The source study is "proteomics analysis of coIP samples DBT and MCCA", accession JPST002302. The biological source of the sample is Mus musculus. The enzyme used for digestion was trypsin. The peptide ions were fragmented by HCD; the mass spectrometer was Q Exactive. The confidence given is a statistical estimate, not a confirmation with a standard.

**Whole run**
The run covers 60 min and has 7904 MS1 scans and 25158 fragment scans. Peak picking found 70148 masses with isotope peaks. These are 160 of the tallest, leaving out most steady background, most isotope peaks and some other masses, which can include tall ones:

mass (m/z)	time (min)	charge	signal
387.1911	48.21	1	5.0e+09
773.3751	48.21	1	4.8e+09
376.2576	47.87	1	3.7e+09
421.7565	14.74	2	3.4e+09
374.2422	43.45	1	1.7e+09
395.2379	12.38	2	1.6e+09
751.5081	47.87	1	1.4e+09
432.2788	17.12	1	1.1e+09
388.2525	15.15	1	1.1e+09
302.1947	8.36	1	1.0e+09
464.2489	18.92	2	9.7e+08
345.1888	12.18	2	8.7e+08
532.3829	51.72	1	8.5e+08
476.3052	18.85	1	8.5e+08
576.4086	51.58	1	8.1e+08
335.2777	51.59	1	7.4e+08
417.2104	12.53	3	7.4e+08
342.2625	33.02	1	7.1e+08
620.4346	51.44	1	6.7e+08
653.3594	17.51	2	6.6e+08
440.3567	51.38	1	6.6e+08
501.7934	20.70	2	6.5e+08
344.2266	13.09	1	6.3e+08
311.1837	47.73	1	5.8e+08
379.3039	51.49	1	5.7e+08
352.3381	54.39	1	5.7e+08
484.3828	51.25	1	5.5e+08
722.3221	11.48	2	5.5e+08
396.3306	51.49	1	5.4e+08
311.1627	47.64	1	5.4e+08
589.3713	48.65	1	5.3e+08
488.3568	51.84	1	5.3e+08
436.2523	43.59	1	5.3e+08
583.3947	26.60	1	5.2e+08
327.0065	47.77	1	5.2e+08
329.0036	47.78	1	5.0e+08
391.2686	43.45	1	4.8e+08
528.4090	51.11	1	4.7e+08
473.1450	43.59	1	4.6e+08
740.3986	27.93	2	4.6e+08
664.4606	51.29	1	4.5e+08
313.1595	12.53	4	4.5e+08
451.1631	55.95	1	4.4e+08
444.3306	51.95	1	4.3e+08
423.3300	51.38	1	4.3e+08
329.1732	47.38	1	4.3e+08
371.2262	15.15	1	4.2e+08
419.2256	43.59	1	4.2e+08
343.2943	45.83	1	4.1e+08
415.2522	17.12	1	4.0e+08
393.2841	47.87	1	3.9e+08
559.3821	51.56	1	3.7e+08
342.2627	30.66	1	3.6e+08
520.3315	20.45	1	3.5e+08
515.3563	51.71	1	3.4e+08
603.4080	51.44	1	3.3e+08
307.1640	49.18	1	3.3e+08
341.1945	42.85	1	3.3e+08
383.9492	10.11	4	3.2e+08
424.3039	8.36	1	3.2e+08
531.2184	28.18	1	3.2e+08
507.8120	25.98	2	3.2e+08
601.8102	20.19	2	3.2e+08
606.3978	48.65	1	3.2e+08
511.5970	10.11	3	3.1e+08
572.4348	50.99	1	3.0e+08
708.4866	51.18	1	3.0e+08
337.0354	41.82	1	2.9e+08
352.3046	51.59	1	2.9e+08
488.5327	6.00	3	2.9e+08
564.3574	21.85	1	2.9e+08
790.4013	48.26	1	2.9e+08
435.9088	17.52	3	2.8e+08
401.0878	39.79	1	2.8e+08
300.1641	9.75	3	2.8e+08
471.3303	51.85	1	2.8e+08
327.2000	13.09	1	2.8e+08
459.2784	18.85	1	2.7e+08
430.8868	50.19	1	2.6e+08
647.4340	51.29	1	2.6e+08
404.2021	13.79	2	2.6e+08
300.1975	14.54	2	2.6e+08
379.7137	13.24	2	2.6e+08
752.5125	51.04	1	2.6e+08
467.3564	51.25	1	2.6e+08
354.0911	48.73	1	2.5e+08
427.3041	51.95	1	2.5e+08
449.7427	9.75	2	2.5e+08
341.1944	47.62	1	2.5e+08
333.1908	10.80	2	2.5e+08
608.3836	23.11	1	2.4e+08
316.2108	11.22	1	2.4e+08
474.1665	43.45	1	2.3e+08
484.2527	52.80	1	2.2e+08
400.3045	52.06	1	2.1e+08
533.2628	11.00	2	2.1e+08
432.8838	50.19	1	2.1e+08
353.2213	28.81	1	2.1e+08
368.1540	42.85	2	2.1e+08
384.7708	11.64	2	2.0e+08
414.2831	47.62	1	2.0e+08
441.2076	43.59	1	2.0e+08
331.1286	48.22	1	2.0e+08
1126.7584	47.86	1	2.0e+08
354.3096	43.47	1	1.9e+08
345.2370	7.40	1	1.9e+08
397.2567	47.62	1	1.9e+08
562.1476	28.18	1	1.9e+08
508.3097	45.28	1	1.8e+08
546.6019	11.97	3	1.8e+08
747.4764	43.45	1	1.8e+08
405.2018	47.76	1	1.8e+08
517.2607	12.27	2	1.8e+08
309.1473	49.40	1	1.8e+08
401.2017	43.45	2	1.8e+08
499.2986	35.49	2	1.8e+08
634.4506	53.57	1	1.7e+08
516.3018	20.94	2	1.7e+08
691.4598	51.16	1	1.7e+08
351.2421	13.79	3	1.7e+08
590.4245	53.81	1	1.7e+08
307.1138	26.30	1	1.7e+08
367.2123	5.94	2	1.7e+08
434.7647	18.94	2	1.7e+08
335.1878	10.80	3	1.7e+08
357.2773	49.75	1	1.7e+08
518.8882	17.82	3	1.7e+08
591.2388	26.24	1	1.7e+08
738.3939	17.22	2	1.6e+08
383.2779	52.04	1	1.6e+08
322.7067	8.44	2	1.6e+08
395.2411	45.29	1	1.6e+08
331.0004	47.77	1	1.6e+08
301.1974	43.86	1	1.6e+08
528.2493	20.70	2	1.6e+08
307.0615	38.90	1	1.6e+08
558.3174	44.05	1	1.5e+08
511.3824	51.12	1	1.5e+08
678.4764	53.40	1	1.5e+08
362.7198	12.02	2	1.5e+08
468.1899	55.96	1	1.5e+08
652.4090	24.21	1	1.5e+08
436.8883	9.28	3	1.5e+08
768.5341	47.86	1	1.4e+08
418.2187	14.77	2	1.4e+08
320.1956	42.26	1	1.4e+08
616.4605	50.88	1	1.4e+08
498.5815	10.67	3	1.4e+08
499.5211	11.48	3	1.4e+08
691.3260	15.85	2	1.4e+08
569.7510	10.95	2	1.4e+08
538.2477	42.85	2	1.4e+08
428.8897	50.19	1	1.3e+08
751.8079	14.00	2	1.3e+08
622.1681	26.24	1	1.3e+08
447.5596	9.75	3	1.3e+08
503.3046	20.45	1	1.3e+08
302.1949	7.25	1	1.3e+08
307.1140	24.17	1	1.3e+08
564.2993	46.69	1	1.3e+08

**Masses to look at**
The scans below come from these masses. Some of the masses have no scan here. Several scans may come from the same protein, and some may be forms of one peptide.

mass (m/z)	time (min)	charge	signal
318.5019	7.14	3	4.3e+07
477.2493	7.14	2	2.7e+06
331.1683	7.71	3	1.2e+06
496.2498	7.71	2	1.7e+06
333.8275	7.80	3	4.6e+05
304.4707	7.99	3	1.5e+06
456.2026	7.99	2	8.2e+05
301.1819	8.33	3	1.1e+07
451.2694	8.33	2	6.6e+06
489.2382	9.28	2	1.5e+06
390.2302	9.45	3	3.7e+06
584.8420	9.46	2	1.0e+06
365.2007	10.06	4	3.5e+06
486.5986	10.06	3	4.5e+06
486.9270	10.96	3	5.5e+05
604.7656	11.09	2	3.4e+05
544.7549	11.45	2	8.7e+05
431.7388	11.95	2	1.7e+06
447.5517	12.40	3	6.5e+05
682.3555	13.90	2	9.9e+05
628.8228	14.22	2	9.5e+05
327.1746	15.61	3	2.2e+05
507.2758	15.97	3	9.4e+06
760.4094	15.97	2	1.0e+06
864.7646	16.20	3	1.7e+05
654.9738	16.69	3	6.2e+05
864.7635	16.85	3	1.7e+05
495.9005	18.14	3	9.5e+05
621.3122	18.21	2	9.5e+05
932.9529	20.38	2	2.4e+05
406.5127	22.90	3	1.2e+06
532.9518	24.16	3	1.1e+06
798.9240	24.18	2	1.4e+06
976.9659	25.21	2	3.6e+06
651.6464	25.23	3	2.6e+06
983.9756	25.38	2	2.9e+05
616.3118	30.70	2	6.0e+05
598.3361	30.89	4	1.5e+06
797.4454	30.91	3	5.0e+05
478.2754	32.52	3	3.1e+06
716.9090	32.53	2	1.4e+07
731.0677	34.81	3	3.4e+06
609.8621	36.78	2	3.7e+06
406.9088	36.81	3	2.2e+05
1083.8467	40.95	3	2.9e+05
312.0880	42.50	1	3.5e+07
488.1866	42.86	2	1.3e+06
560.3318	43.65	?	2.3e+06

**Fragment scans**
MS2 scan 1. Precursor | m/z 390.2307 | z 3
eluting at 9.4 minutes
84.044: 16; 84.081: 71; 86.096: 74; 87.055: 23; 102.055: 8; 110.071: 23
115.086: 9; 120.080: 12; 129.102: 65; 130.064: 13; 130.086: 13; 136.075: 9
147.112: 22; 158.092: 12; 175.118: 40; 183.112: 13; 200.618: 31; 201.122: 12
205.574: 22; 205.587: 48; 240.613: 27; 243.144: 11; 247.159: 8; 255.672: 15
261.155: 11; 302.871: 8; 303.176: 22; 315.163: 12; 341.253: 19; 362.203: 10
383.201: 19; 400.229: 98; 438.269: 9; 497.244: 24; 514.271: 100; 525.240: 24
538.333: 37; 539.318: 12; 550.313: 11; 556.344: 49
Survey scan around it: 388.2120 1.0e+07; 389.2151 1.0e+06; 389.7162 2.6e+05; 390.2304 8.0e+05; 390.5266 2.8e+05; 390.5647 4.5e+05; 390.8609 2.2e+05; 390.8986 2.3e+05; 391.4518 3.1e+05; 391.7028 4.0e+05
Identified fragments:
175.118	y1
303.176	y3
400.229	y4
200.618	y4(2+)
514.271	y5
341.253	b3
556.344	b5
158.092	y1-17
383.201	y4-17
497.244	y5-17
438.269	b4-17
538.333	b5-18
539.318	b5-17
183.112	int. TV-18
201.122	int. TV
315.163	int. VNT
84.081	imm. K-17
86.096	imm. L/I
87.055	imm. N
Best candidate: KLVNTVNPGAR 0.99
From: Regulator of nonsense transcripts 1 (Upf1, Q9EPU0)

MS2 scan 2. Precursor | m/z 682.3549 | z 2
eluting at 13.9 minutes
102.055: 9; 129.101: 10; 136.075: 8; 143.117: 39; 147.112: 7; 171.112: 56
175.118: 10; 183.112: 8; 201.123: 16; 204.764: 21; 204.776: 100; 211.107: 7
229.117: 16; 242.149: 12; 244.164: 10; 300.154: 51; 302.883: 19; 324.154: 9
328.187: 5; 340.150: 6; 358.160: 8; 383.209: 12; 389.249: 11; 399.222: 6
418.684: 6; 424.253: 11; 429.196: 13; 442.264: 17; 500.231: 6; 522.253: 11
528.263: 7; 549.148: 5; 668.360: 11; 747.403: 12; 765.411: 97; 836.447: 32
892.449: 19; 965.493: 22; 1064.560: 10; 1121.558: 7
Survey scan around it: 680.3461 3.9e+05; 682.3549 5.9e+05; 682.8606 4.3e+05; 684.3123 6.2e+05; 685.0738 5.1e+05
Identified fragments:
147.112	y1
244.164	y2
442.264	y4
668.360	y6
765.411	y7
383.209	y7(2+)
836.447	y8
965.493	y9
1064.560	y10
171.112	b2
300.154	b3
399.222	b4
528.263	b5
129.101	y1-18
328.187	y3-17
424.253	y4-18
747.403	y7-18
143.117	a2
201.123	int. VE-28
211.107	int. VE-18
229.117	int. VE
324.154	int. PPE
340.150	int. EVE-18
358.160	int. EVE
429.196	int. EVEA
522.253	int. PPEPT
102.055	imm. E
Best candidate: AVEVEAPPEPTPK 0.99
From: Titin (Ttn, A2ASS6)

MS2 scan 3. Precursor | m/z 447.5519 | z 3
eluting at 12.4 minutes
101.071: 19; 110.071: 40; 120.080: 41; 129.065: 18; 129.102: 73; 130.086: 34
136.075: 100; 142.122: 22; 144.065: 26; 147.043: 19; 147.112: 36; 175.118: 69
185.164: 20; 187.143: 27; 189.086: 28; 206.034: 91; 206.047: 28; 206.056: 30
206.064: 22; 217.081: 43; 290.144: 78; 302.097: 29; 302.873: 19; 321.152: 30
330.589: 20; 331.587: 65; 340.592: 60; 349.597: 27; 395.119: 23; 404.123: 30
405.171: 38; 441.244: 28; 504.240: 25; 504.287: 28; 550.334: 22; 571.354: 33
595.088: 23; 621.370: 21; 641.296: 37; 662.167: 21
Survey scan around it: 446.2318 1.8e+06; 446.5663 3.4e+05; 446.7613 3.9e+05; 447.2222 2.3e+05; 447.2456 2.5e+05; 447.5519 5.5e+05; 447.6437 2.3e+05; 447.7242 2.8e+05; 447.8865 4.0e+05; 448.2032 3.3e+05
Identified fragments:
175.118	y1
290.144	y2
405.171	y3
504.240	y4
641.296	y5
321.152	y5(2+)
187.143	a2
302.097	int. DEG
110.071	imm. H
Best candidate: LTDEGAIHVN[+0.9840]DR 0.85
From: SEC24 homolog B, COPII coat complex component (Sec24b, Q80ZX0)

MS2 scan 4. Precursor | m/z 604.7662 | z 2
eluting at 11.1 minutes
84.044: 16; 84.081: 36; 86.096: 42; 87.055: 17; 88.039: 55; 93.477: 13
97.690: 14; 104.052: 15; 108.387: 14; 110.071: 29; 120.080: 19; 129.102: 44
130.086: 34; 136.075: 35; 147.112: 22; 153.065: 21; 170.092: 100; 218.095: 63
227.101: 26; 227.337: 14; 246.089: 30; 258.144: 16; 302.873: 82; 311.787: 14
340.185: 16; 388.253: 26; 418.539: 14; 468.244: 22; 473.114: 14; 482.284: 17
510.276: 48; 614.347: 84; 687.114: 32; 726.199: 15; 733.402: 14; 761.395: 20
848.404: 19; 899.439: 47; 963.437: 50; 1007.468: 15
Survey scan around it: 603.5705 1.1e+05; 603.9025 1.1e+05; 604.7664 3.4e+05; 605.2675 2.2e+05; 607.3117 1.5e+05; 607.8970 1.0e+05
Identified fragments:
147.112	y1
388.253	y3
614.347	y5
963.437	y8
246.089	b2
129.102	y1-18
130.086	y1-17
258.144	y2-17
899.439	y8-64
87.055	a1
218.095	a2
340.185	int. PEL
468.244	int. PELQ
84.044	imm. E-18
84.081	imm. K-17
86.096	imm. L/I
88.039	imm. D
104.052	imm. M
Best candidate: NMDSM[+15.9949]PELQK 0.99
From: Regulator of nonsense transcripts 1 (Upf1, Q9EPU0)

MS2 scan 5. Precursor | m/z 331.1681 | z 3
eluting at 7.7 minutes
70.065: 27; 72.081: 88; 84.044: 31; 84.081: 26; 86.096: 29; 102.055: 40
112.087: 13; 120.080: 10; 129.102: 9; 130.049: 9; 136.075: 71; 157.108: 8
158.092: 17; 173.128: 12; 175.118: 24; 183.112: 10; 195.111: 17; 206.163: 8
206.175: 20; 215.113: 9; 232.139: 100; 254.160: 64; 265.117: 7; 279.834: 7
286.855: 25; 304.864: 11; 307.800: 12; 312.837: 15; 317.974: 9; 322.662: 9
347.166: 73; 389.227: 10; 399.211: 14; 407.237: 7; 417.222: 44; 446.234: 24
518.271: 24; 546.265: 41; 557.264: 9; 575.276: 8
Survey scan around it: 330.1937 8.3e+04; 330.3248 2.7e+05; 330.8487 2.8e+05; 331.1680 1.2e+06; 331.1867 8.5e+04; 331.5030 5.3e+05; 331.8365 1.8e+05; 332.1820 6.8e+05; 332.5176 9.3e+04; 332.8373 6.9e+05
Identified fragments:
175.118	y1
232.139	y2
347.166	y3
446.234	y4
575.276	y5
254.160	b2
417.222	b3
546.265	b4
157.108	y1-18
158.092	y1-17
215.113	y2-17
557.264	y5-18
399.211	b3-18
389.227	a3
518.271	a4
70.065	imm. P
72.081	imm. V
84.044	imm. E-18
102.055	imm. E
112.087	imm. R-17
136.075	imm. Y
Best candidate: RPYEVDGR 0.99
From: Scaffold attachment factor B1 (Safb, D3YXK2)

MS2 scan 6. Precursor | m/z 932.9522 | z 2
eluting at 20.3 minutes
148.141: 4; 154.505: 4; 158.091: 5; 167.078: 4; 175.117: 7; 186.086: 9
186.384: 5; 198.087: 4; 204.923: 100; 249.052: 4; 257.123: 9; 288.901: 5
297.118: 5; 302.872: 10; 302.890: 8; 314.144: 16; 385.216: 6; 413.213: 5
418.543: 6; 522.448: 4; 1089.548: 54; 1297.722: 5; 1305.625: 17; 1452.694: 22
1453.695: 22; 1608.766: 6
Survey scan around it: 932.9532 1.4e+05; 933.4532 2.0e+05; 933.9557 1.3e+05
Identified fragments:
175.117	y1
1089.548	y11
1305.625	y13
1452.694	y14
1608.766	y16
186.086	b2
257.123	b3
314.144	b4
413.213	b5
297.118	b4-17
158.091	a2
385.216	a5
1453.695	y14 M+1
Best candidate: NAAGVFSEPSESTGAITAR 0.90
From: Titin (Ttn, A2ASS6)

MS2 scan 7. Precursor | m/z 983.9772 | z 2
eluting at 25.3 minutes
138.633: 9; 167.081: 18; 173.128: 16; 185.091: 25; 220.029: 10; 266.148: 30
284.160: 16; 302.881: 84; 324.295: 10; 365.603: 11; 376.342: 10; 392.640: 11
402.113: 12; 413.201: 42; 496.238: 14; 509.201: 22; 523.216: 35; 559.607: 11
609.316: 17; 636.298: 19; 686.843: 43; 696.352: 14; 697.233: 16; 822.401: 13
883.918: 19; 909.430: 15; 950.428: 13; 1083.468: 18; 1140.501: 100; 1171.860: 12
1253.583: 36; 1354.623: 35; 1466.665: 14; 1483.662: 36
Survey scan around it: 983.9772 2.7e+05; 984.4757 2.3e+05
Identified fragments: no assignments
Best candidate: unknown

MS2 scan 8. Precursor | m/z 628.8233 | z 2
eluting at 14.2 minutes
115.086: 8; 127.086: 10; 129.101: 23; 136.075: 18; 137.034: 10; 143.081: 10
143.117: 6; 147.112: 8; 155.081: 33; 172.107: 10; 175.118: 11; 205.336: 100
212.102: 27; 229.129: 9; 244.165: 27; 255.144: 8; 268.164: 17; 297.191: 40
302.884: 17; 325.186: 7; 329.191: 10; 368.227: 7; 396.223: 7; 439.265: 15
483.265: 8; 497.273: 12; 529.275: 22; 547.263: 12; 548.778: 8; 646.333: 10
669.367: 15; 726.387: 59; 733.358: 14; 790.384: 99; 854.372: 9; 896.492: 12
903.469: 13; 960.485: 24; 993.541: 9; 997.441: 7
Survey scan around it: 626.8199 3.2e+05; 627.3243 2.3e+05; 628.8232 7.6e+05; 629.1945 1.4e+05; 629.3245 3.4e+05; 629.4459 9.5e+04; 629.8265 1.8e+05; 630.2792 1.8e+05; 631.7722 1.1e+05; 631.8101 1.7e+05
Identified fragments:
175.118	y1
329.191	y3
547.263	y5
646.333	y6
733.358	y7
790.384	y8
903.469	y9
960.485	y10
529.275	y11(2+)
143.081	b2
255.144	y2-17
483.265	y5-64
669.367	y7-64
726.387	y8-64
896.492	y10-64
993.541	y11-64
497.273	y11-64(2+)
548.778	y12-18(2+)
115.086	a2
172.107	a3
212.102	int. GPG
268.164	int. PGL
325.186	int. GPGL
Best candidate: AAGPGLGSVAM[+15.9949]GPR 0.99
From: AT-rich interactive domain-containing protein 1A (Arid1a, A2BH40)

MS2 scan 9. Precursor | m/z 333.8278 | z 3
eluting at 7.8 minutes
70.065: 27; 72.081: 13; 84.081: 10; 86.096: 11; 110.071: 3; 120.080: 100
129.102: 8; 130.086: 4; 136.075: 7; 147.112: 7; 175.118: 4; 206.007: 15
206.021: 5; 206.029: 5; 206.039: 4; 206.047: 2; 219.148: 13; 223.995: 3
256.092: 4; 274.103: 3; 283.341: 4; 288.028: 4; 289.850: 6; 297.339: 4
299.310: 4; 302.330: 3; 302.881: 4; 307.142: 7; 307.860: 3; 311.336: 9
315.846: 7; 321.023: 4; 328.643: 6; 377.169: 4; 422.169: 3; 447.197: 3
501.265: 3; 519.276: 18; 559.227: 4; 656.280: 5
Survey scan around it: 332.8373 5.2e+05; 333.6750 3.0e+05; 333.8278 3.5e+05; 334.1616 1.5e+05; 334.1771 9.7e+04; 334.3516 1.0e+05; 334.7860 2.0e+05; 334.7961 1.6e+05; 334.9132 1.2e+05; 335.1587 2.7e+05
Identified fragments:
147.112	y1
307.142	y2
422.169	y3
559.227	y4
656.280	y5
328.643	y5(2+)
377.169	y6(2+)
129.102	y1-18
130.086	y1-17
219.148	a2
447.197	int. PPHD
70.065	imm. P
72.081	imm. V
84.081	imm. K-17
110.071	imm. H
120.080	imm. F
Best candidate: FVPPHDC[+57.0215]K 0.99
From: Kinesin-like protein KIF1C (Kif1c, O35071)

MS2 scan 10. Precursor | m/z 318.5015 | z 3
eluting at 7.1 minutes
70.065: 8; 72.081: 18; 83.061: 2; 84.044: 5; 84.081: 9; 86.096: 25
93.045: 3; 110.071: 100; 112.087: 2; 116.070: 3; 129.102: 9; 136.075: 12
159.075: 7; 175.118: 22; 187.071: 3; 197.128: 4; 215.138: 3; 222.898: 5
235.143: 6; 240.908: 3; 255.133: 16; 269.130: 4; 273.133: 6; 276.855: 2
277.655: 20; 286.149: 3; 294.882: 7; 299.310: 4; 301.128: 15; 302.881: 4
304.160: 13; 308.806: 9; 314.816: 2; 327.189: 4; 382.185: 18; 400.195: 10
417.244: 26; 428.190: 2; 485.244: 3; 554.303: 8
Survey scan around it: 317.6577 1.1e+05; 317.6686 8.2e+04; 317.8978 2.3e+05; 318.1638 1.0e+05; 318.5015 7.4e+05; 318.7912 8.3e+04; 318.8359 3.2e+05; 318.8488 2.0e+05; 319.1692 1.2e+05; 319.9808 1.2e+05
Identified fragments:
175.118	y1
304.160	y2
417.244	y3
554.303	y4
277.655	y4(2+)
327.189	y5(2+)
301.128	b2
400.195	b3
269.130	b4(2+)
286.149	y2-18
382.185	b3-18
273.133	a2
72.081	imm. V
84.044	imm. E-18
86.096	imm. L/I
110.071	imm. H
112.087	imm. R-17
136.075	imm. Y
Best candidate: HYVHLER 0.99
From: Glycogen debranching enzyme (Agl, F8VPN4)

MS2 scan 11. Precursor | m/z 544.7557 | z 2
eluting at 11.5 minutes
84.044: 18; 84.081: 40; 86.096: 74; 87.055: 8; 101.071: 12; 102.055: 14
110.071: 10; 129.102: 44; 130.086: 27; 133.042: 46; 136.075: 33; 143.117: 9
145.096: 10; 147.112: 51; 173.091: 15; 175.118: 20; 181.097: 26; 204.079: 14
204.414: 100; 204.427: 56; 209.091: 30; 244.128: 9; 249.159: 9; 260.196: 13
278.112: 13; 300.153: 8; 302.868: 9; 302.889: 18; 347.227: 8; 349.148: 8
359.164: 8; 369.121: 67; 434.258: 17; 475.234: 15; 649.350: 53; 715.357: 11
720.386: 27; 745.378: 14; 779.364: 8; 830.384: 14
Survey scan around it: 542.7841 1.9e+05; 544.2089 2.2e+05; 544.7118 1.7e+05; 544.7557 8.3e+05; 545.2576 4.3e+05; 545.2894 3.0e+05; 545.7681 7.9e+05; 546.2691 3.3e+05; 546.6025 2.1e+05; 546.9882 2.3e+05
Identified fragments:
147.112	y1
260.196	y2
347.227	y3
434.258	y4
649.350	y6
720.386	y7
209.091	b2
369.121	b3
129.102	y1-18
130.086	y1-17
84.044	a1
181.097	a2
84.081	imm. K-17
86.096	imm. L/I
101.071	imm. Q
133.042	imm. C(cam)
Best candidate: [-17.0265]-QPC[+57.0215]ASQSSLK 0.99
From: Regulator of nonsense transcripts 1 (Upf1, Q9EPU0)

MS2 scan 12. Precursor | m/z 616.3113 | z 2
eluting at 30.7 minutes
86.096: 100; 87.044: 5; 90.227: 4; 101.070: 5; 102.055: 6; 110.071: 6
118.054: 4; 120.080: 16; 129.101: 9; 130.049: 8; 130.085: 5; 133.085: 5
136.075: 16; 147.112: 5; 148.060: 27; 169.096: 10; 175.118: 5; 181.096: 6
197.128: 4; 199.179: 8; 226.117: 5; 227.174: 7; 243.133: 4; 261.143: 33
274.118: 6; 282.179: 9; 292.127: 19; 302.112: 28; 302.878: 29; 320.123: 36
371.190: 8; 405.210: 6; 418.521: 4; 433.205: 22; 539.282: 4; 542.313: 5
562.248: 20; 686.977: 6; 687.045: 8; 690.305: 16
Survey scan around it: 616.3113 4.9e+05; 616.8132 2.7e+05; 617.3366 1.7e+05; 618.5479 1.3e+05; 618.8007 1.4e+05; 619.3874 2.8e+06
Identified fragments:
148.060	y1
261.143	y2
542.313	y5
320.123	b2
433.205	b3
562.248	b4
690.305	b5
130.049	y1-18
243.133	y2-18
302.112	b2-18
292.127	a2
405.210	a3
169.096	int. PA
199.179	int. IL-28
226.117	int. QP
227.174	int. IL
282.179	int. PAI
371.190	int. LEQ
86.096	imm. L/I
101.070	imm. Q
102.055	imm. E
136.075	imm. Y
Best candidate: [+42.0106]-NYLEQPAILE 0.90
From: a variant or close relative of Sarcoplasmic/endoplasmic reticulum calcium ATPase 2 (Atp2a2, O55143)

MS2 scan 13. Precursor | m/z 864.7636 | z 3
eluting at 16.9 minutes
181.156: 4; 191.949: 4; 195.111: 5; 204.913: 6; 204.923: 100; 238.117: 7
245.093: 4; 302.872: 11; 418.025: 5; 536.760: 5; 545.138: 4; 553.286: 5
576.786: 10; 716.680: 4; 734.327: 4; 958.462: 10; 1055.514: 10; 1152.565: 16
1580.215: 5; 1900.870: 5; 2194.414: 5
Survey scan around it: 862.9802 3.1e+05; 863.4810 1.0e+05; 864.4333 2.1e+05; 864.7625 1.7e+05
Identified fragments:
958.462	y8
1055.514	y9
1152.565	y10
576.786	y10(2+)
245.093	b2
734.327	b7
Best candidate: M[+15.9949]PPAPSHPVGPVPSAPPPPEQMQTK via the M+2 peak 0.50
From: SEC24 homolog B, COPII coat complex component (Sec24b, Q80ZX0), if the peptide is right

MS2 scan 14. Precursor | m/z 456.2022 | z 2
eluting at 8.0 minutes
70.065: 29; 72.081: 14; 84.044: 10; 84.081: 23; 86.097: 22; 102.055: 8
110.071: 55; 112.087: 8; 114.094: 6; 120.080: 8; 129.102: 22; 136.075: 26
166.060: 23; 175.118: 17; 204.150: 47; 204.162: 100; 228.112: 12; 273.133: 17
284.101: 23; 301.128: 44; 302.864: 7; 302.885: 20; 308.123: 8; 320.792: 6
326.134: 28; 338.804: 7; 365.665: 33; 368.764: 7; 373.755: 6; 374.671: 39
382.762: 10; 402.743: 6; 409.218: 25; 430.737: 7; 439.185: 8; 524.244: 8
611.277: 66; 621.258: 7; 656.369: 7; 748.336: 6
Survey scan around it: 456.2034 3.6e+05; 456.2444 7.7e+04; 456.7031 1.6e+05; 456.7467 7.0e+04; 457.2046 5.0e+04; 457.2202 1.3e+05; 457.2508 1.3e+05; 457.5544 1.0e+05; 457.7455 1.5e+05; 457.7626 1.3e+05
Identified fragments:
175.118	y1
409.218	y3
524.244	y4
611.277	y5
748.336	y6
374.671	y6(2+)
301.128	b2
365.665	y6-18(2+)
273.133	a2
110.071	imm. H
112.087	imm. R-17
120.080	imm. F
136.075	imm. Y
Best candidate: YHSDFSR 0.99
From: Scaffold attachment factor B1 (Safb, D3YXK2)

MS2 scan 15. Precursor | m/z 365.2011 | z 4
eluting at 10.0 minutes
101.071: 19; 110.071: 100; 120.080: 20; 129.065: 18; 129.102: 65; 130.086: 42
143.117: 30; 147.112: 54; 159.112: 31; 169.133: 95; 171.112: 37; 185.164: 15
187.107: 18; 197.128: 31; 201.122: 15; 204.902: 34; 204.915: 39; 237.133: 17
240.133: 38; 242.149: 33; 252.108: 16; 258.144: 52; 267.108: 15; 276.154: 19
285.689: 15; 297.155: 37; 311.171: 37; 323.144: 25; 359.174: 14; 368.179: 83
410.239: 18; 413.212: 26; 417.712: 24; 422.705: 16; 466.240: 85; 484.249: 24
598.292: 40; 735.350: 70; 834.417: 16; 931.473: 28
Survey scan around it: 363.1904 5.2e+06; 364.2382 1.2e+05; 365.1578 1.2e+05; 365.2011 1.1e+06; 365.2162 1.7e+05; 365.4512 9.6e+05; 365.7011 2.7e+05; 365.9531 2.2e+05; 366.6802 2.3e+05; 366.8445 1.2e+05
Identified fragments:
147.112	y1
276.154	y2
413.212	y3
484.249	y4
598.292	y5
735.350	y6
368.179	y6(2+)
834.417	y7
417.712	y7(2+)
931.473	y8
466.240	y8(2+)
171.112	b2
242.149	b3
129.102	y1-18
130.086	y1-17
258.144	y2-18
359.174	y6-18(2+)
410.239	b5-18
143.117	a2
101.071	int. GA-28
129.065	int. GA
159.112	int. VS-28
169.133	int. VP-28
187.107	int. VS
197.128	int. VP
237.133	int. VH
252.108	int. HN
267.108	int. HE
323.144	int. HNA
110.071	imm. H
Best candidate: IGAVSVPVHNAHEK 0.99
From: von Willebrand factor A domain-containing protein 8 (Vwa8, Q8CC88)

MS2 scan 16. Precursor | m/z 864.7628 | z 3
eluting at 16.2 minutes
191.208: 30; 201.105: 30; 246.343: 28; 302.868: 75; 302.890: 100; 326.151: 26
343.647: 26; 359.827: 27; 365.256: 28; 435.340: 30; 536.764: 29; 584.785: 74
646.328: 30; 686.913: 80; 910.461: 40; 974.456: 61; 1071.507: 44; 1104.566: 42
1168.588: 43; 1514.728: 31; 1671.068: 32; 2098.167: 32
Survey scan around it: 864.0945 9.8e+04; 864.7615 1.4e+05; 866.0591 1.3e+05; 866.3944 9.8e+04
Identified fragments:
974.456	y8
1071.507	y9
584.785	y10(2+)
326.151	b3
910.461	y8-64
1104.566	y10-64
201.105	a2
Best candidate: MPPAPSHPVGPVPSAPPPPEQM[+15.9949]QTK via the M+2 peak 0.50
From: SEC24 homolog B, COPII coat complex component (Sec24b, Q80ZX0), if the peptide is right

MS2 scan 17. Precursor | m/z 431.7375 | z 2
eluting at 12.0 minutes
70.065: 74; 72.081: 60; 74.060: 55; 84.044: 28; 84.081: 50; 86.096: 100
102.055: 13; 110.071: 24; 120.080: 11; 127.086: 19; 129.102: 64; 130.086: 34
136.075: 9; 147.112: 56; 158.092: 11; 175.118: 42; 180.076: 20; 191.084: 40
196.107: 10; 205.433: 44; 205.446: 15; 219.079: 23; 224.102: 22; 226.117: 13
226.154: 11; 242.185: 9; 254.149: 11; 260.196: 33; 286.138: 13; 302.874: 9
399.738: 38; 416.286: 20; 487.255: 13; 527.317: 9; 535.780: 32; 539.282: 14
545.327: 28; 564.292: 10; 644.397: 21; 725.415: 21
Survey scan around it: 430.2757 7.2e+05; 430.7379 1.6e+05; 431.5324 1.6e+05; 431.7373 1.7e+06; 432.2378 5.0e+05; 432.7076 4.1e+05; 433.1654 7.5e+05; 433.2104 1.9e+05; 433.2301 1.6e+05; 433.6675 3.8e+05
Identified fragments:
147.112	y1
260.196	y2
416.286	y4
545.327	y5
644.397	y6
219.079	b2
129.102	y1-18
130.086	y1-17
242.185	y2-18
527.317	y5-18
254.149	b3-64
539.282	b6-64
191.084	a2
399.738	p-64(2+)
286.138	int. VEG
72.081	imm. V
84.044	imm. E-18
84.081	imm. K-17
86.096	imm. L/I
102.055	imm. E
Best candidate: M[+15.9949]AVEGVLK 0.99
From: von Willebrand factor A domain-containing protein 8 (Vwa8, Q8CC88)

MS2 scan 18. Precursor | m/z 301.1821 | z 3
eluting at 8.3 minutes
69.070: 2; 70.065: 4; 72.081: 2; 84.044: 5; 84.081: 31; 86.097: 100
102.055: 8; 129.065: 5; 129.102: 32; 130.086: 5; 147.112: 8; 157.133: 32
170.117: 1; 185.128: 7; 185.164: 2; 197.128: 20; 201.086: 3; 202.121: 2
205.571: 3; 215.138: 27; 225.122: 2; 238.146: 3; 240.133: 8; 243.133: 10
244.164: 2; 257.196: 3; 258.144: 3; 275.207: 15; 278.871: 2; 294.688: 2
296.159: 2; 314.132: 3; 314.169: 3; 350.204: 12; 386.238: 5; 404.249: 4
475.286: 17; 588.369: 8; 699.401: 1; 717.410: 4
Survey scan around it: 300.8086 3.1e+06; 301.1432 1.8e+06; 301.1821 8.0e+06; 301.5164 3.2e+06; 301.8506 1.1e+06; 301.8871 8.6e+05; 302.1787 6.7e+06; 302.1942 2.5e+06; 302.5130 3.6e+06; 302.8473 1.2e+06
Identified fragments:
147.112	y1
275.207	y2
404.249	y3
475.286	y4
238.146	y4(2+)
588.369	y5
294.688	y5(2+)
717.410	y6
185.128	b2
314.169	b3
129.102	y1-18
130.086	y1-17
257.196	y2-18
386.238	y3-18
699.401	y6-18
350.204	y6-18(2+)
296.159	b3-18
157.133	a2
201.086	int. AE
215.138	int. LE-28
225.122	int. LE-18
240.133	int. EK-18
243.133	int. LE
258.144	int. EK
84.044	imm. E-18
84.081	imm. K-17
86.097	imm. L/I
102.055	imm. E
Best candidate: ALEIAEKK 0.99
From: Glycogen debranching enzyme (Agl, F8VPN4)

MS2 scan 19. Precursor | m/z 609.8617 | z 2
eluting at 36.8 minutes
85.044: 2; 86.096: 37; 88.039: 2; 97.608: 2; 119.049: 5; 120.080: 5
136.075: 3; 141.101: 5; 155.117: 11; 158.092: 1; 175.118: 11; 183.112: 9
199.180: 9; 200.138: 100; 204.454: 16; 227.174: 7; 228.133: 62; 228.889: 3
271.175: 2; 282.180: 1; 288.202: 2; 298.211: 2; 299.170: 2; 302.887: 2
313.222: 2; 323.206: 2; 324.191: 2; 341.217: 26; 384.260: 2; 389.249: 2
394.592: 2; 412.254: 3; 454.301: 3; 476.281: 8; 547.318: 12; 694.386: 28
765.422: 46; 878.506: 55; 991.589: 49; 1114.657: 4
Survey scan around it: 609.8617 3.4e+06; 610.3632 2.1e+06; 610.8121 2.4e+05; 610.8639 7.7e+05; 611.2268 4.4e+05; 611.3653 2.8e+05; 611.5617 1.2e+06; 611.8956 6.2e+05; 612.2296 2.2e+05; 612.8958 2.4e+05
Identified fragments:
175.118	y1
288.202	y2
389.249	y3
476.281	y4
547.318	y5
694.386	y6
765.422	y7
878.506	y8
991.589	y9
228.133	b2
341.217	b3
454.301	b4
158.092	y1-17
271.175	y2-17
323.206	b3-18
324.191	b3-17
200.138	a2
313.222	a3
199.180	int. II-28
227.174	int. II
298.211	int. ILA
86.096	imm. L/I
120.080	imm. F
Best candidate: NIILAFASTLR 0.99
From: Glycogen debranching enzyme (Agl, F8VPN4)

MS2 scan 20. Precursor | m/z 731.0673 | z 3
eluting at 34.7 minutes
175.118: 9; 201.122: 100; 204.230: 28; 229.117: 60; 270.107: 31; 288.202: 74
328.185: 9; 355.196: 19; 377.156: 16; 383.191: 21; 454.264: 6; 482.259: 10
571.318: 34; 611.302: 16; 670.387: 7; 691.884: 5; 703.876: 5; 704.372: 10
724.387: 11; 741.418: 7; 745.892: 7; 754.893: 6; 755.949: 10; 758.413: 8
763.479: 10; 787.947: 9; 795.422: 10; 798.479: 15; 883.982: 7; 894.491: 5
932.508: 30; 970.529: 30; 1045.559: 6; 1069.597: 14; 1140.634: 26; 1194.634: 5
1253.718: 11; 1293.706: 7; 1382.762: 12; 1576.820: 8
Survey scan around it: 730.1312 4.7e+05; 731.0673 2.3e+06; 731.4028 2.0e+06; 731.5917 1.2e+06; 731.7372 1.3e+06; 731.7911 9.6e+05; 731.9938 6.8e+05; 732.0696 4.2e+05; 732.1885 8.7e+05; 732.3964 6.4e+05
Identified fragments:
175.118	y1
288.202	y2
571.318	y5
670.387	y6
798.479	y7
970.529	y9
1069.597	y10
1140.634	y11
1253.718	y12
1382.762	y13
691.884	y13(2+)
741.418	y14(2+)
883.982	y17(2+)
932.508	y18(2+)
229.117	b2
328.185	b3
482.259	b5
201.122	a2
454.264	a5
270.107	int. PGD
383.191	int. PGDI
611.302	int. PGDIVE
Best candidate: DIVPGDIVEIAVGDKVPADIR 0.99
From: Sarcoplasmic/endoplasmic reticulum calcium ATPase 2 (Atp2a2, O55143)

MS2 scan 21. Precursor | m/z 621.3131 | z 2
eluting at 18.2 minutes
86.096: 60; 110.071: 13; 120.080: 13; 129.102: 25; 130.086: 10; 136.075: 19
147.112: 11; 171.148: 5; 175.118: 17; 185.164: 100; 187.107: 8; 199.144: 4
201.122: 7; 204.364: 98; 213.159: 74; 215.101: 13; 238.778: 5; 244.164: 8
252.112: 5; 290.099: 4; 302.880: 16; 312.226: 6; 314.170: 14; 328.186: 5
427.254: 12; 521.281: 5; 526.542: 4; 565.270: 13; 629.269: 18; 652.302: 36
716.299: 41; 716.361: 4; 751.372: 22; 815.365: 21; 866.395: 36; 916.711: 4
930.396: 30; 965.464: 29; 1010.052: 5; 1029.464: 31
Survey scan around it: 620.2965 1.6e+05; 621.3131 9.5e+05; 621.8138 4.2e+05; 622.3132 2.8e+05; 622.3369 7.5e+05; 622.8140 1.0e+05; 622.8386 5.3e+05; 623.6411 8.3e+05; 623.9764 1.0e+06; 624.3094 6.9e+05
Identified fragments:
175.118	y1
629.269	y5
716.299	y6
815.365	y7
930.396	y8
1029.464	y9
213.159	b2
312.226	b3
427.254	b4
565.270	y5-64
652.302	y6-64
751.372	y7-64
866.395	y8-64
965.464	y9-64
185.164	a2
171.148	int. VV-28
187.107	int. VS
199.144	int. VV
215.101	int. VD
314.170	int. VVD
86.096	imm. L/I
136.075	imm. Y
Best candidate: LVVDVSGSM[+15.9949]YR 0.99
From: von Willebrand factor A domain-containing protein 8 (Vwa8, Q8CC88)

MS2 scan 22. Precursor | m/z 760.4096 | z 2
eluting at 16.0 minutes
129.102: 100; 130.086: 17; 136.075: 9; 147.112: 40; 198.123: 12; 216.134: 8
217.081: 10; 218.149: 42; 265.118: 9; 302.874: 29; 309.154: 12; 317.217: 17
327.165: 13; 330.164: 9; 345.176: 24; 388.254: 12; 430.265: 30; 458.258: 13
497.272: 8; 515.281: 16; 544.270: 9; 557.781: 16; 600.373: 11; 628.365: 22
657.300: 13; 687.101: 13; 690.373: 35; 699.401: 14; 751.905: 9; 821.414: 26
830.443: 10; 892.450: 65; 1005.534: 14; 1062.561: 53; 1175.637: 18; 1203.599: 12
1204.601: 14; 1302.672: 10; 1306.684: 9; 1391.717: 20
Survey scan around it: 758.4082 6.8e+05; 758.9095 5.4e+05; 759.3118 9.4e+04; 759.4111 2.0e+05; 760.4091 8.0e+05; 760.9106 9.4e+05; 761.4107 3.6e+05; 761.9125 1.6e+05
Identified fragments:
147.112	y1
218.149	y2
317.217	y3
388.254	y4
690.373	y8
821.414	y9
892.450	y10
1005.534	y11
1062.561	y12
1175.637	y13
1391.717	y15
216.134	b2
345.176	b3
458.258	b4
515.281	b5
628.365	b6
699.401	b7
830.443	b8
1203.599	b13
1302.672	b14
129.102	y1-18
130.086	y1-17
198.123	b2-18
327.165	b3-18
497.272	b5-18
557.781	b12-18(2+)
430.265	a4
600.373	a6
217.081	int. SE
330.164	int. SEI
1204.601	b13 M+1
Best candidate: KSEIGIAMGSGTAVAK 0.99
From: Sarcoplasmic/endoplasmic reticulum calcium ATPase 2 (Atp2a2, O55143)

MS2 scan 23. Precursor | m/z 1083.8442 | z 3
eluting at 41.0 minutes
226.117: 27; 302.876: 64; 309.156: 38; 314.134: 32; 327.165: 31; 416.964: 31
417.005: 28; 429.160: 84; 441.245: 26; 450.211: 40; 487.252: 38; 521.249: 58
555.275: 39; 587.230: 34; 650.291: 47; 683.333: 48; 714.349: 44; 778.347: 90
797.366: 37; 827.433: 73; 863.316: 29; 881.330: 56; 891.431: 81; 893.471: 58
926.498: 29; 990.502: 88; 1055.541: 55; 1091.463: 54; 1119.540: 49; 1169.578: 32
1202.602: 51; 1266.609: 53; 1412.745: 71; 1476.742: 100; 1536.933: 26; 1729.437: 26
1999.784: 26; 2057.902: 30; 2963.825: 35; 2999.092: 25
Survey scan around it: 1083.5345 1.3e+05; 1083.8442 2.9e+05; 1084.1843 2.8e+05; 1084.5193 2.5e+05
Identified fragments:
450.211	y3
521.249	y4
650.291	y5
778.347	y6
891.431	y7
990.502	y8
1119.540	y9
1266.609	y10
1476.742	y12
881.330	b8
1091.463	b10
714.349	y6-64
827.433	y7-64
926.498	y8-64
1055.541	y9-64
1202.602	y10-64
1412.745	y12-64
863.316	b8-18
226.117	int. PAG
314.134	int. PTD
327.165	int. PAGT
429.160	int. PTDD
487.252	int. PLFE
555.275	int. PAGTLD
587.230	int. PTDDSA
Best candidate: MYPTDDSAPLPAGTLDQPLFEVIQEAM[+15.9949]QR 0.90
From: Glycogen debranching enzyme (Agl, F8VPN4)

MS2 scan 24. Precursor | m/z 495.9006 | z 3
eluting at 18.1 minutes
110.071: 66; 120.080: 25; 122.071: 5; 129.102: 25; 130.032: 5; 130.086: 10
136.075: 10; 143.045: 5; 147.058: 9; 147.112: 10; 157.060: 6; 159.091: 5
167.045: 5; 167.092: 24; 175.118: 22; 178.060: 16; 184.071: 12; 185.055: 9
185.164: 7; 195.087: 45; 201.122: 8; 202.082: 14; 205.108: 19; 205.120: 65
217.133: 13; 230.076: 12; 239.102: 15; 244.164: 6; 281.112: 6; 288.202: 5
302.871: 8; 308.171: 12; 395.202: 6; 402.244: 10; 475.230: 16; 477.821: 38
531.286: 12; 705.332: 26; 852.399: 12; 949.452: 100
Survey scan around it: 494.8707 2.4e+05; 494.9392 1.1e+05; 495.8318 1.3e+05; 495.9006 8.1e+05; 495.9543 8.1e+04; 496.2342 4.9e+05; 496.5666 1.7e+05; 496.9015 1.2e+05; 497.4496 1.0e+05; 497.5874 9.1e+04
Identified fragments:
175.118	y1
288.202	y2
402.244	y3
531.286	y4
705.332	y5
852.399	y6
949.452	y7
475.230	y7(2+)
230.076	b2
202.082	a2
167.092	int. GH-28
195.087	int. GH
308.171	int. LGH
110.071	imm. H
120.080	imm. F
Best candidate: NDLGHPFC[+71.0371]ENLR 0.75
From: Glycogen debranching enzyme (Agl, F8VPN4), if the peptide is right

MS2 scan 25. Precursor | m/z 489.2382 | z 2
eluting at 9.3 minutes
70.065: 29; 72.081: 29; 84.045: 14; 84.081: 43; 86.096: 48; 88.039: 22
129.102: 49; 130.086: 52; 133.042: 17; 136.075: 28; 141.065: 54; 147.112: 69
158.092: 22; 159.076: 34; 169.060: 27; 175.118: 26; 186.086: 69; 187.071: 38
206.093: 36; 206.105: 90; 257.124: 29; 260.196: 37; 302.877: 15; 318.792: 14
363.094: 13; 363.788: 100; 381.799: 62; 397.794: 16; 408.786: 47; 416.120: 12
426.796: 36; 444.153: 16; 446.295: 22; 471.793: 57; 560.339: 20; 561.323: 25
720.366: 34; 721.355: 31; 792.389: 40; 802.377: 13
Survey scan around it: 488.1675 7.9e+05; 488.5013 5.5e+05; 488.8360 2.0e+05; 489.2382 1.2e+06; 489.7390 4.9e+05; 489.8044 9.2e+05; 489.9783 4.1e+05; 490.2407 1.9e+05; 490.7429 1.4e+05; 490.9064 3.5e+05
Identified fragments:
147.112	y1
260.196	y2
446.295	y4
561.323	y5
721.355	y6
792.389	y7
186.086	b2
257.124	b3
129.102	y1-18
130.086	y1-17
169.060	b2-17
158.092	a2
363.094	int. C[+57.0215]N[+0.9840]S
72.081	imm. V
84.081	imm. K-17
86.096	imm. L/I
133.042	imm. C(cam)
Best candidate: ANAC[+57.0215]N[+0.9840]SVIK 0.99
From: Sarcoplasmic/endoplasmic reticulum calcium ATPase 2 (Atp2a2, O55143)

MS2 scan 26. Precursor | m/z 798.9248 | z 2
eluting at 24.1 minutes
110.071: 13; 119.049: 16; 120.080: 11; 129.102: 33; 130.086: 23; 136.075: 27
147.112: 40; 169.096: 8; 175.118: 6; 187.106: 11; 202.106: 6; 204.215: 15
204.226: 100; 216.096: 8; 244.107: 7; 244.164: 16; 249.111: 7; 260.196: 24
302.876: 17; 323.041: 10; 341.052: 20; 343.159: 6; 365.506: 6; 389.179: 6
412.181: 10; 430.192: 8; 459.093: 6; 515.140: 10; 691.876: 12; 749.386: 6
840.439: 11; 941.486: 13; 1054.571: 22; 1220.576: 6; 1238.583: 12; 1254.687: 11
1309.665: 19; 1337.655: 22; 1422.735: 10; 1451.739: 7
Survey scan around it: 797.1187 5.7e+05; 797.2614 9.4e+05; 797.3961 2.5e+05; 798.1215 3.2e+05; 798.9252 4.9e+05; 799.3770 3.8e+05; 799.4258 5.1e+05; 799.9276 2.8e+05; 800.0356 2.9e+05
Identified fragments:
147.112	y1
260.196	y2
840.439	y8
941.486	y9
1054.571	y10
1254.687	y12
691.876	y13(2+)
749.386	y14(2+)
343.159	b3
430.192	b4
1238.583	b12
1337.655	b13
129.102	y1-18
130.086	y1-17
412.181	b4-18
1220.576	b12-18
187.106	a2
Best candidate: VDQSILTGESVSVIK and a sodium ion in place of a proton (+21.982 Da), position not fixed by the fragments 0.90
From: Sarcoplasmic/endoplasmic reticulum calcium ATPase 2 (Atp2a2, O55143) (or a close relative)

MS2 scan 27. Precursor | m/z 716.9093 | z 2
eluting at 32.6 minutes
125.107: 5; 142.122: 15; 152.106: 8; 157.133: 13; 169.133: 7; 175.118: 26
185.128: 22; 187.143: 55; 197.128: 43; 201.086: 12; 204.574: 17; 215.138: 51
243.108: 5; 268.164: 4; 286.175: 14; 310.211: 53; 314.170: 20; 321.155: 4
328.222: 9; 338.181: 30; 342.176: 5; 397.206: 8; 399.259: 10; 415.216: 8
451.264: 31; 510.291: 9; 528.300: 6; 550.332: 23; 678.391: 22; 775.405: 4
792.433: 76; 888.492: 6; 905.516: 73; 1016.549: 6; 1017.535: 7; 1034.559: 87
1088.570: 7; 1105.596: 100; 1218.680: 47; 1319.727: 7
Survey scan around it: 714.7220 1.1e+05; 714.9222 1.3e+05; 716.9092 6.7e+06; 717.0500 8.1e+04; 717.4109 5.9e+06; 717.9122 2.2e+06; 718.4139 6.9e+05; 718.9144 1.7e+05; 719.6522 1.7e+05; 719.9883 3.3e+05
Identified fragments:
175.118	y1
338.181	y2
451.264	y3
550.332	y4
678.391	y5
792.433	y6
905.516	y7
1034.559	y8
1105.596	y9
1218.680	y10
1319.727	y11
215.138	b2
328.222	b3
399.259	b4
528.300	b5
321.155	y2-17
775.405	y6-17
888.492	y7-17
1016.549	y8-18
1017.535	y8-17
1088.570	y9-17
197.128	b2-18
310.211	b3-18
510.291	b5-18
187.143	a2
157.133	int. LA-28
185.128	int. LA
201.086	int. AE
243.108	int. NQ
268.164	int. TLA-18
286.175	int. TLA
314.170	int. LAE
342.176	int. NQV
415.216	int. TLAE
Best candidate: LTLAELNQVLYR 0.99
From: Glycogen debranching enzyme (Agl, F8VPN4)

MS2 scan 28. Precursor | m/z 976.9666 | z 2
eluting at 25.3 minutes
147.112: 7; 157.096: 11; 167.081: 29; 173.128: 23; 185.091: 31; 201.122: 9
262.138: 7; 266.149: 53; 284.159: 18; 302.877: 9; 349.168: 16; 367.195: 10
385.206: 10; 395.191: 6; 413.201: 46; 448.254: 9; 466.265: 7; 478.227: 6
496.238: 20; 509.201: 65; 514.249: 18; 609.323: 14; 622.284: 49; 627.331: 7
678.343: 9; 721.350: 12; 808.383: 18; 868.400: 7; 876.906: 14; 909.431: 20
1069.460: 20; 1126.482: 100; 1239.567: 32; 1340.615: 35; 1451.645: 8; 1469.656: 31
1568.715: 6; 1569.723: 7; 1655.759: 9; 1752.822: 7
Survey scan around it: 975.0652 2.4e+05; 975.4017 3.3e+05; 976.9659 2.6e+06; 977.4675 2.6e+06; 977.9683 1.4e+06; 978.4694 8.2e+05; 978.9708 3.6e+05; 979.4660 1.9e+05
Identified fragments:
147.112	y1
262.138	y2
349.168	y3
509.201	y4
622.284	y5
721.350	y6
808.383	y7
909.431	y8
1069.460	y9
1126.482	y10
1239.567	y11
1340.615	y12
1469.656	y13
1568.715	y14
1655.759	y15
876.906	y16(2+)
201.122	b2
385.206	b4
1451.645	y13-18
868.400	y16-17(2+)
367.195	b4-18
466.265	b5-18
173.128	a2
157.096	int. PS-28
167.081	int. PS-18
185.091	int. PS
266.149	int. PSV-18
284.159	int. PSV
413.201	int. PSVE
514.249	int. PSVET
627.331	int. PSVETL
1569.723	y14 M+1
Best candidate: SLPSVETLGC[+57.0215]TSVIC[+57.0215]SDK 0.99
From: Sarcoplasmic/endoplasmic reticulum calcium ATPase 2 (Atp2a2, O55143) (or a close relative)

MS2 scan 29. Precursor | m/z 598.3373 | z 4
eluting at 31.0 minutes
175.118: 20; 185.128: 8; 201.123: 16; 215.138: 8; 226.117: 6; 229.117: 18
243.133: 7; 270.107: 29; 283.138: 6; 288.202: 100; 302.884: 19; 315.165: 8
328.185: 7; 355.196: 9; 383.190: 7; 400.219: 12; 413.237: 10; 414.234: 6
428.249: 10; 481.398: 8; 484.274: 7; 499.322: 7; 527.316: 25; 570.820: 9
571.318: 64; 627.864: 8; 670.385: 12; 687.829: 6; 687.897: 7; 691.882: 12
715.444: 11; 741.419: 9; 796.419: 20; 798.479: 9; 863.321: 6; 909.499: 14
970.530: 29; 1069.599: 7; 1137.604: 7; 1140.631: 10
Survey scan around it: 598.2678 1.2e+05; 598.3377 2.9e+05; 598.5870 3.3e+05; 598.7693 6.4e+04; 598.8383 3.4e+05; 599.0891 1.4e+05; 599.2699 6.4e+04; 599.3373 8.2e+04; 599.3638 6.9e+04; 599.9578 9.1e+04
Compared with scan 20, this peptide measures about 199.14 Da heavier. Recurring here: that scan's y5, y6, y7, y9, y10, y11, y13(2+) and y14(2+). Shifted by that mass: scan 20's b2 to 428.249 (b4 here), b3 to 527.316 (b5 here).
Identified fragments:
175.118	y1
288.202	y2
571.318	y5
670.385	y6
798.479	y7
970.530	y9
1069.599	y10
1140.631	y11
570.820	y11(2+)
691.882	y13(2+)
741.419	y14(2+)
315.165	b3
428.249	b4
527.316	b5
796.419	b8
909.499	b9
1137.604	b11
499.322	a5
185.128	int. IA
201.123	int. DI-28
215.138	int. EI-28
229.117	int. DI
243.133	int. EI
270.107	int. PGD
328.185	int. DIV
383.190	int. PGDI
400.219	int. VGDK
413.237	int. VEIA
Best candidate: AKDIVPGDIVEIAVGDKVPADIR 0.99
From: Sarcoplasmic/endoplasmic reticulum calcium ATPase 2 (Atp2a2, O55143)

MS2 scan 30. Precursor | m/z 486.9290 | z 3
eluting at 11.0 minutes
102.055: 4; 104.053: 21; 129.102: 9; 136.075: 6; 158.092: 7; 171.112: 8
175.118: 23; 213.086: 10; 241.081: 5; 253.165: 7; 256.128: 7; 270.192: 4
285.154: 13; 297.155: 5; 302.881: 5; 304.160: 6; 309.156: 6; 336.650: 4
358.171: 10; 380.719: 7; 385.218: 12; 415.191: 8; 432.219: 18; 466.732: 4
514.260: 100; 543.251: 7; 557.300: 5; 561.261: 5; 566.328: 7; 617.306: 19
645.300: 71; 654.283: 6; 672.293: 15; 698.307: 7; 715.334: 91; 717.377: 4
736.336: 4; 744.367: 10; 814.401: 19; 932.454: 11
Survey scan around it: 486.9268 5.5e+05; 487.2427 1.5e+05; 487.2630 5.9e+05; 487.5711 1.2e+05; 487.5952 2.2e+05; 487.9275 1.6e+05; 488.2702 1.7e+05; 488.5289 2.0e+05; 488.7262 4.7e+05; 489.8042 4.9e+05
Identified fragments:
175.118	y1
304.160	y2
432.219	y3
158.092	y1-17
415.191	y3-17
102.055	imm. E
Best candidate: DNAELEKLIQER via the M+1 peak 0.25 / IGAVSVPVHN[+0.9840]AHEK 0.20

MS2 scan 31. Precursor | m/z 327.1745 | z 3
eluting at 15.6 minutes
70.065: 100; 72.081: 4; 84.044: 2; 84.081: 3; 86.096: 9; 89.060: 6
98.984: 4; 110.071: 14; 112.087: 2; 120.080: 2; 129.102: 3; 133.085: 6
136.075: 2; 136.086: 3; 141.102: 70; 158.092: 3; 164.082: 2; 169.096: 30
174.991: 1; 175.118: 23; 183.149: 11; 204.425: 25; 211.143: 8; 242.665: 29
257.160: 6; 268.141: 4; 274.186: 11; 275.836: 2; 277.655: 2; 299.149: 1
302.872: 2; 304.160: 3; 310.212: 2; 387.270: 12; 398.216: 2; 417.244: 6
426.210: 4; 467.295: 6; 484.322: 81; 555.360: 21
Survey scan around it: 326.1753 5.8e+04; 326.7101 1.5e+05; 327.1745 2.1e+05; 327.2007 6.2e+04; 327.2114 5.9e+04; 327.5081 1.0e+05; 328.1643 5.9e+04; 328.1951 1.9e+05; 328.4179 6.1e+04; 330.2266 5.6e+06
Relative to scan 10, the neutral mass is about 26.02 Da heavier. The peaks in common include scan 10's y1, y2, y3 and y4(2+). Moved by the same mass: scan 10's b3 to 426.210.
Identified fragments:
175.118	y1
304.160	y2
417.244	y3
277.655	y4(2+)
164.082	b1
426.210	b3
158.092	y1-17
136.086	a1
299.149	a2
398.216	a3
72.081	imm. V
84.044	imm. E-18
86.096	imm. L/I
110.071	imm. H
112.087	imm. R-17
136.075	imm. Y
Best candidate: [+26.0157]-HYVHLER 0.75
From: Glycogen debranching enzyme (Agl, F8VPN4), if the peptide is right

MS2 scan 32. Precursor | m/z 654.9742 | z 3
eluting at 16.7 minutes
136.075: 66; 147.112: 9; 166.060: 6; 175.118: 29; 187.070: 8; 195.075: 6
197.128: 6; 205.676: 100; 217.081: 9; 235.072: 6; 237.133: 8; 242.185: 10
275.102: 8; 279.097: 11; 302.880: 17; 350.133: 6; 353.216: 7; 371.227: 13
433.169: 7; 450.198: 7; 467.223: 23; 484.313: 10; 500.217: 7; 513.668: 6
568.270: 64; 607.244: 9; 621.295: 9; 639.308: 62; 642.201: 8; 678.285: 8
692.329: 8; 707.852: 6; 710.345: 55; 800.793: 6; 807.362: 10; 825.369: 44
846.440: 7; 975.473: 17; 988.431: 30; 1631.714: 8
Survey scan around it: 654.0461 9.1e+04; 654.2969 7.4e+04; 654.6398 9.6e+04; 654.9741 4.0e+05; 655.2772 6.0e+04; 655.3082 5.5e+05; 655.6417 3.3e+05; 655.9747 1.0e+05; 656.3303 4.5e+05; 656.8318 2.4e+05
Identified fragments:
175.118	y1
467.223	y3
568.270	y4
639.308	y5
710.345	y6
825.369	y7
988.431	y8
242.185	b2
371.227	b3
484.313	b4
846.440	b7
975.473	b8
450.198	y3-17
621.295	y5-18
692.329	y6-18
807.362	y7-18
353.216	b3-18
187.070	int. DA
217.081	int. SE
235.072	int. M[+15.9949]S
279.097	int. YD
350.133	int. YDA
136.075	imm. Y
Best candidate: LKEIQM[+15.9949]SEYDAATYER 0.99
From: von Willebrand factor A domain-containing protein 8 (Vwa8, Q8CC88)

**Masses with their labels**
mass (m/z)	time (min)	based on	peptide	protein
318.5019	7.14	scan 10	HYVHLER	Agl
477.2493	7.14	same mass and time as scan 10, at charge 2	HYVHLER	Agl
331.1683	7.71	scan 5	RPYEVDGR	Safb
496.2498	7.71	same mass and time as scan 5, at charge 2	RPYEVDGR	Safb
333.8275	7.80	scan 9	FVPPHDC[+57.0215]K	Kif1c
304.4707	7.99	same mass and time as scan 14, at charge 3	YHSDFSR	Safb
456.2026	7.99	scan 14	YHSDFSR	Safb
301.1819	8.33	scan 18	ALEIAEKK	Agl
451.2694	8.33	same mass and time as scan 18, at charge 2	ALEIAEKK	Agl
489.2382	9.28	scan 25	ANAC[+57.0215]N[+0.9840]SVIK	Atp2a2
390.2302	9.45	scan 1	KLVNTVNPGAR	Upf1
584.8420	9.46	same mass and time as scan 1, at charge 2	KLVNTVNPGAR	Upf1
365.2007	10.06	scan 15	IGAVSVPVHNAHEK	Vwa8
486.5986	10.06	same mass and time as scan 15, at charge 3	IGAVSVPVHNAHEK	Vwa8
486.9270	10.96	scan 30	DNAELEKLIQER via the M+1 peak (only a guess)	-
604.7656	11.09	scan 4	NMDSM[+15.9949]PELQK	Upf1
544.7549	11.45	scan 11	[-17.0265]-QPC[+57.0215]ASQSSLK	Upf1
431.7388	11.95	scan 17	M[+15.9949]AVEGVLK	Vwa8
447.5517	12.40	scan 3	LTDEGAIHVN[+0.9840]DR	Sec24b
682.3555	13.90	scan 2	AVEVEAPPEPTPK	Ttn
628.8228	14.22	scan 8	AAGPGLGSVAM[+15.9949]GPR	Arid1a
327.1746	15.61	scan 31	[+26.0157]-HYVHLER (uncertain)	Agl, if the peptide is right
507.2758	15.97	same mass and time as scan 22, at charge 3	KSEIGIAMGSGTAVAK	Atp2a2
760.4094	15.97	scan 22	KSEIGIAMGSGTAVAK	Atp2a2
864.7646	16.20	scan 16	MPPAPSHPVGPVPSAPPPPEQM[+15.9949]QTK via the M+2 peak (uncertain)	Sec24b, if the peptide is right
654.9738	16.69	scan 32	LKEIQM[+15.9949]SEYDAATYER	Vwa8
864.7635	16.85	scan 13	M[+15.9949]PPAPSHPVGPVPSAPPPPEQMQTK via the M+2 peak (uncertain)	Sec24b, if the peptide is right
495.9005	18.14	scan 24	NDLGHPFC[+71.0371]ENLR (uncertain)	Agl, if the peptide is right
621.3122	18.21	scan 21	LVVDVSGSM[+15.9949]YR	Vwa8
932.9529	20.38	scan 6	NAAGVFSEPSESTGAITAR	Ttn
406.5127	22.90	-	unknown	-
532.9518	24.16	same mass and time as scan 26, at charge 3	VDQSILTGESVSVIK and a sodium ion in place of a proton (+21.982 Da), position not fixed by the fragments	Atp2a2 (or a close relative)
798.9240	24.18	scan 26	VDQSILTGESVSVIK with a sodium ion in place of a proton (+21.982 Da); the site is not settled	Atp2a2 (or a close relative)
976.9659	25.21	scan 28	SLPSVETLGC[+57.0215]TSVIC[+57.0215]SDK	Atp2a2 (or a close relative)
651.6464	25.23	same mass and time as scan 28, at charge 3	SLPSVETLGC[+57.0215]TSVIC[+57.0215]SDK	Atp2a2 (or a close relative)
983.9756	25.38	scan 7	unknown	-
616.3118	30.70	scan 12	[+42.0106]-NYLEQPAILE	a variant or close relative of Atp2a2
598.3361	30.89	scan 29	AKDIVPGDIVEIAVGDKVPADIR	Atp2a2
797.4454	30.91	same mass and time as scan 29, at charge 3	AKDIVPGDIVEIAVGDKVPADIR	Atp2a2
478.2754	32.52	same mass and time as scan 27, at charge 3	LTLAELNQVLYR	Agl
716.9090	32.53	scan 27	LTLAELNQVLYR	Agl
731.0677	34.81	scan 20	DIVPGDIVEIAVGDKVPADIR	Atp2a2
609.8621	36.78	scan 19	NIILAFASTLR	Agl
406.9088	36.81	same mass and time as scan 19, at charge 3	NIILAFASTLR	Agl
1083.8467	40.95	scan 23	MYPTDDSAPLPAGTLDQPLFEVIQEAM[+15.9949]QR	Agl
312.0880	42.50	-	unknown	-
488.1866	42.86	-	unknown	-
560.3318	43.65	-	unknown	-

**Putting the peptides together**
- Scans 1, 4 and 11: 3 peptides of Regulator of nonsense transcripts 1 (Upf1, Q9EPU0). These scans cover residues 206-215, 573-582 and 924-934 of its 1124 residues.
- Scans 2 and 6: 2 peptides of Titin (Ttn, A2ASS6). These scans cover residues 12775-12787 and 24306-24324 of its 35213 residues.
- Scans 5 and 14: 2 peptides of Scaffold attachment factor B1 (Safb, D3YXK2). These scans cover residues 733-740 and 758-764 of its 937 residues.
- Scans 10, 18, 19, 23 and 27: 5 peptides of Glycogen debranching enzyme (Agl, F8VPN4). These scans cover residues 899-910, 1122-1132, 1182-1210, 1400-1407 and 1488-1494 of its 1532 residues. Scans 24 and 31 may belong here too.
- Scans 12, 20, 22, 25, 26, 28 and 29: 7 peptides of Sarcoplasmic/endoplasmic reticulum calcium ATPase 2 (Atp2a2, O55143) or of its close relatives.
- Scans 15, 17, 21 and 32: 4 peptides of von Willebrand factor A domain-containing protein 8 (Vwa8, Q8CC88). These scans cover residues 352-359, 732-745, 1627-1642 and 1717-1727 of its 1905 residues.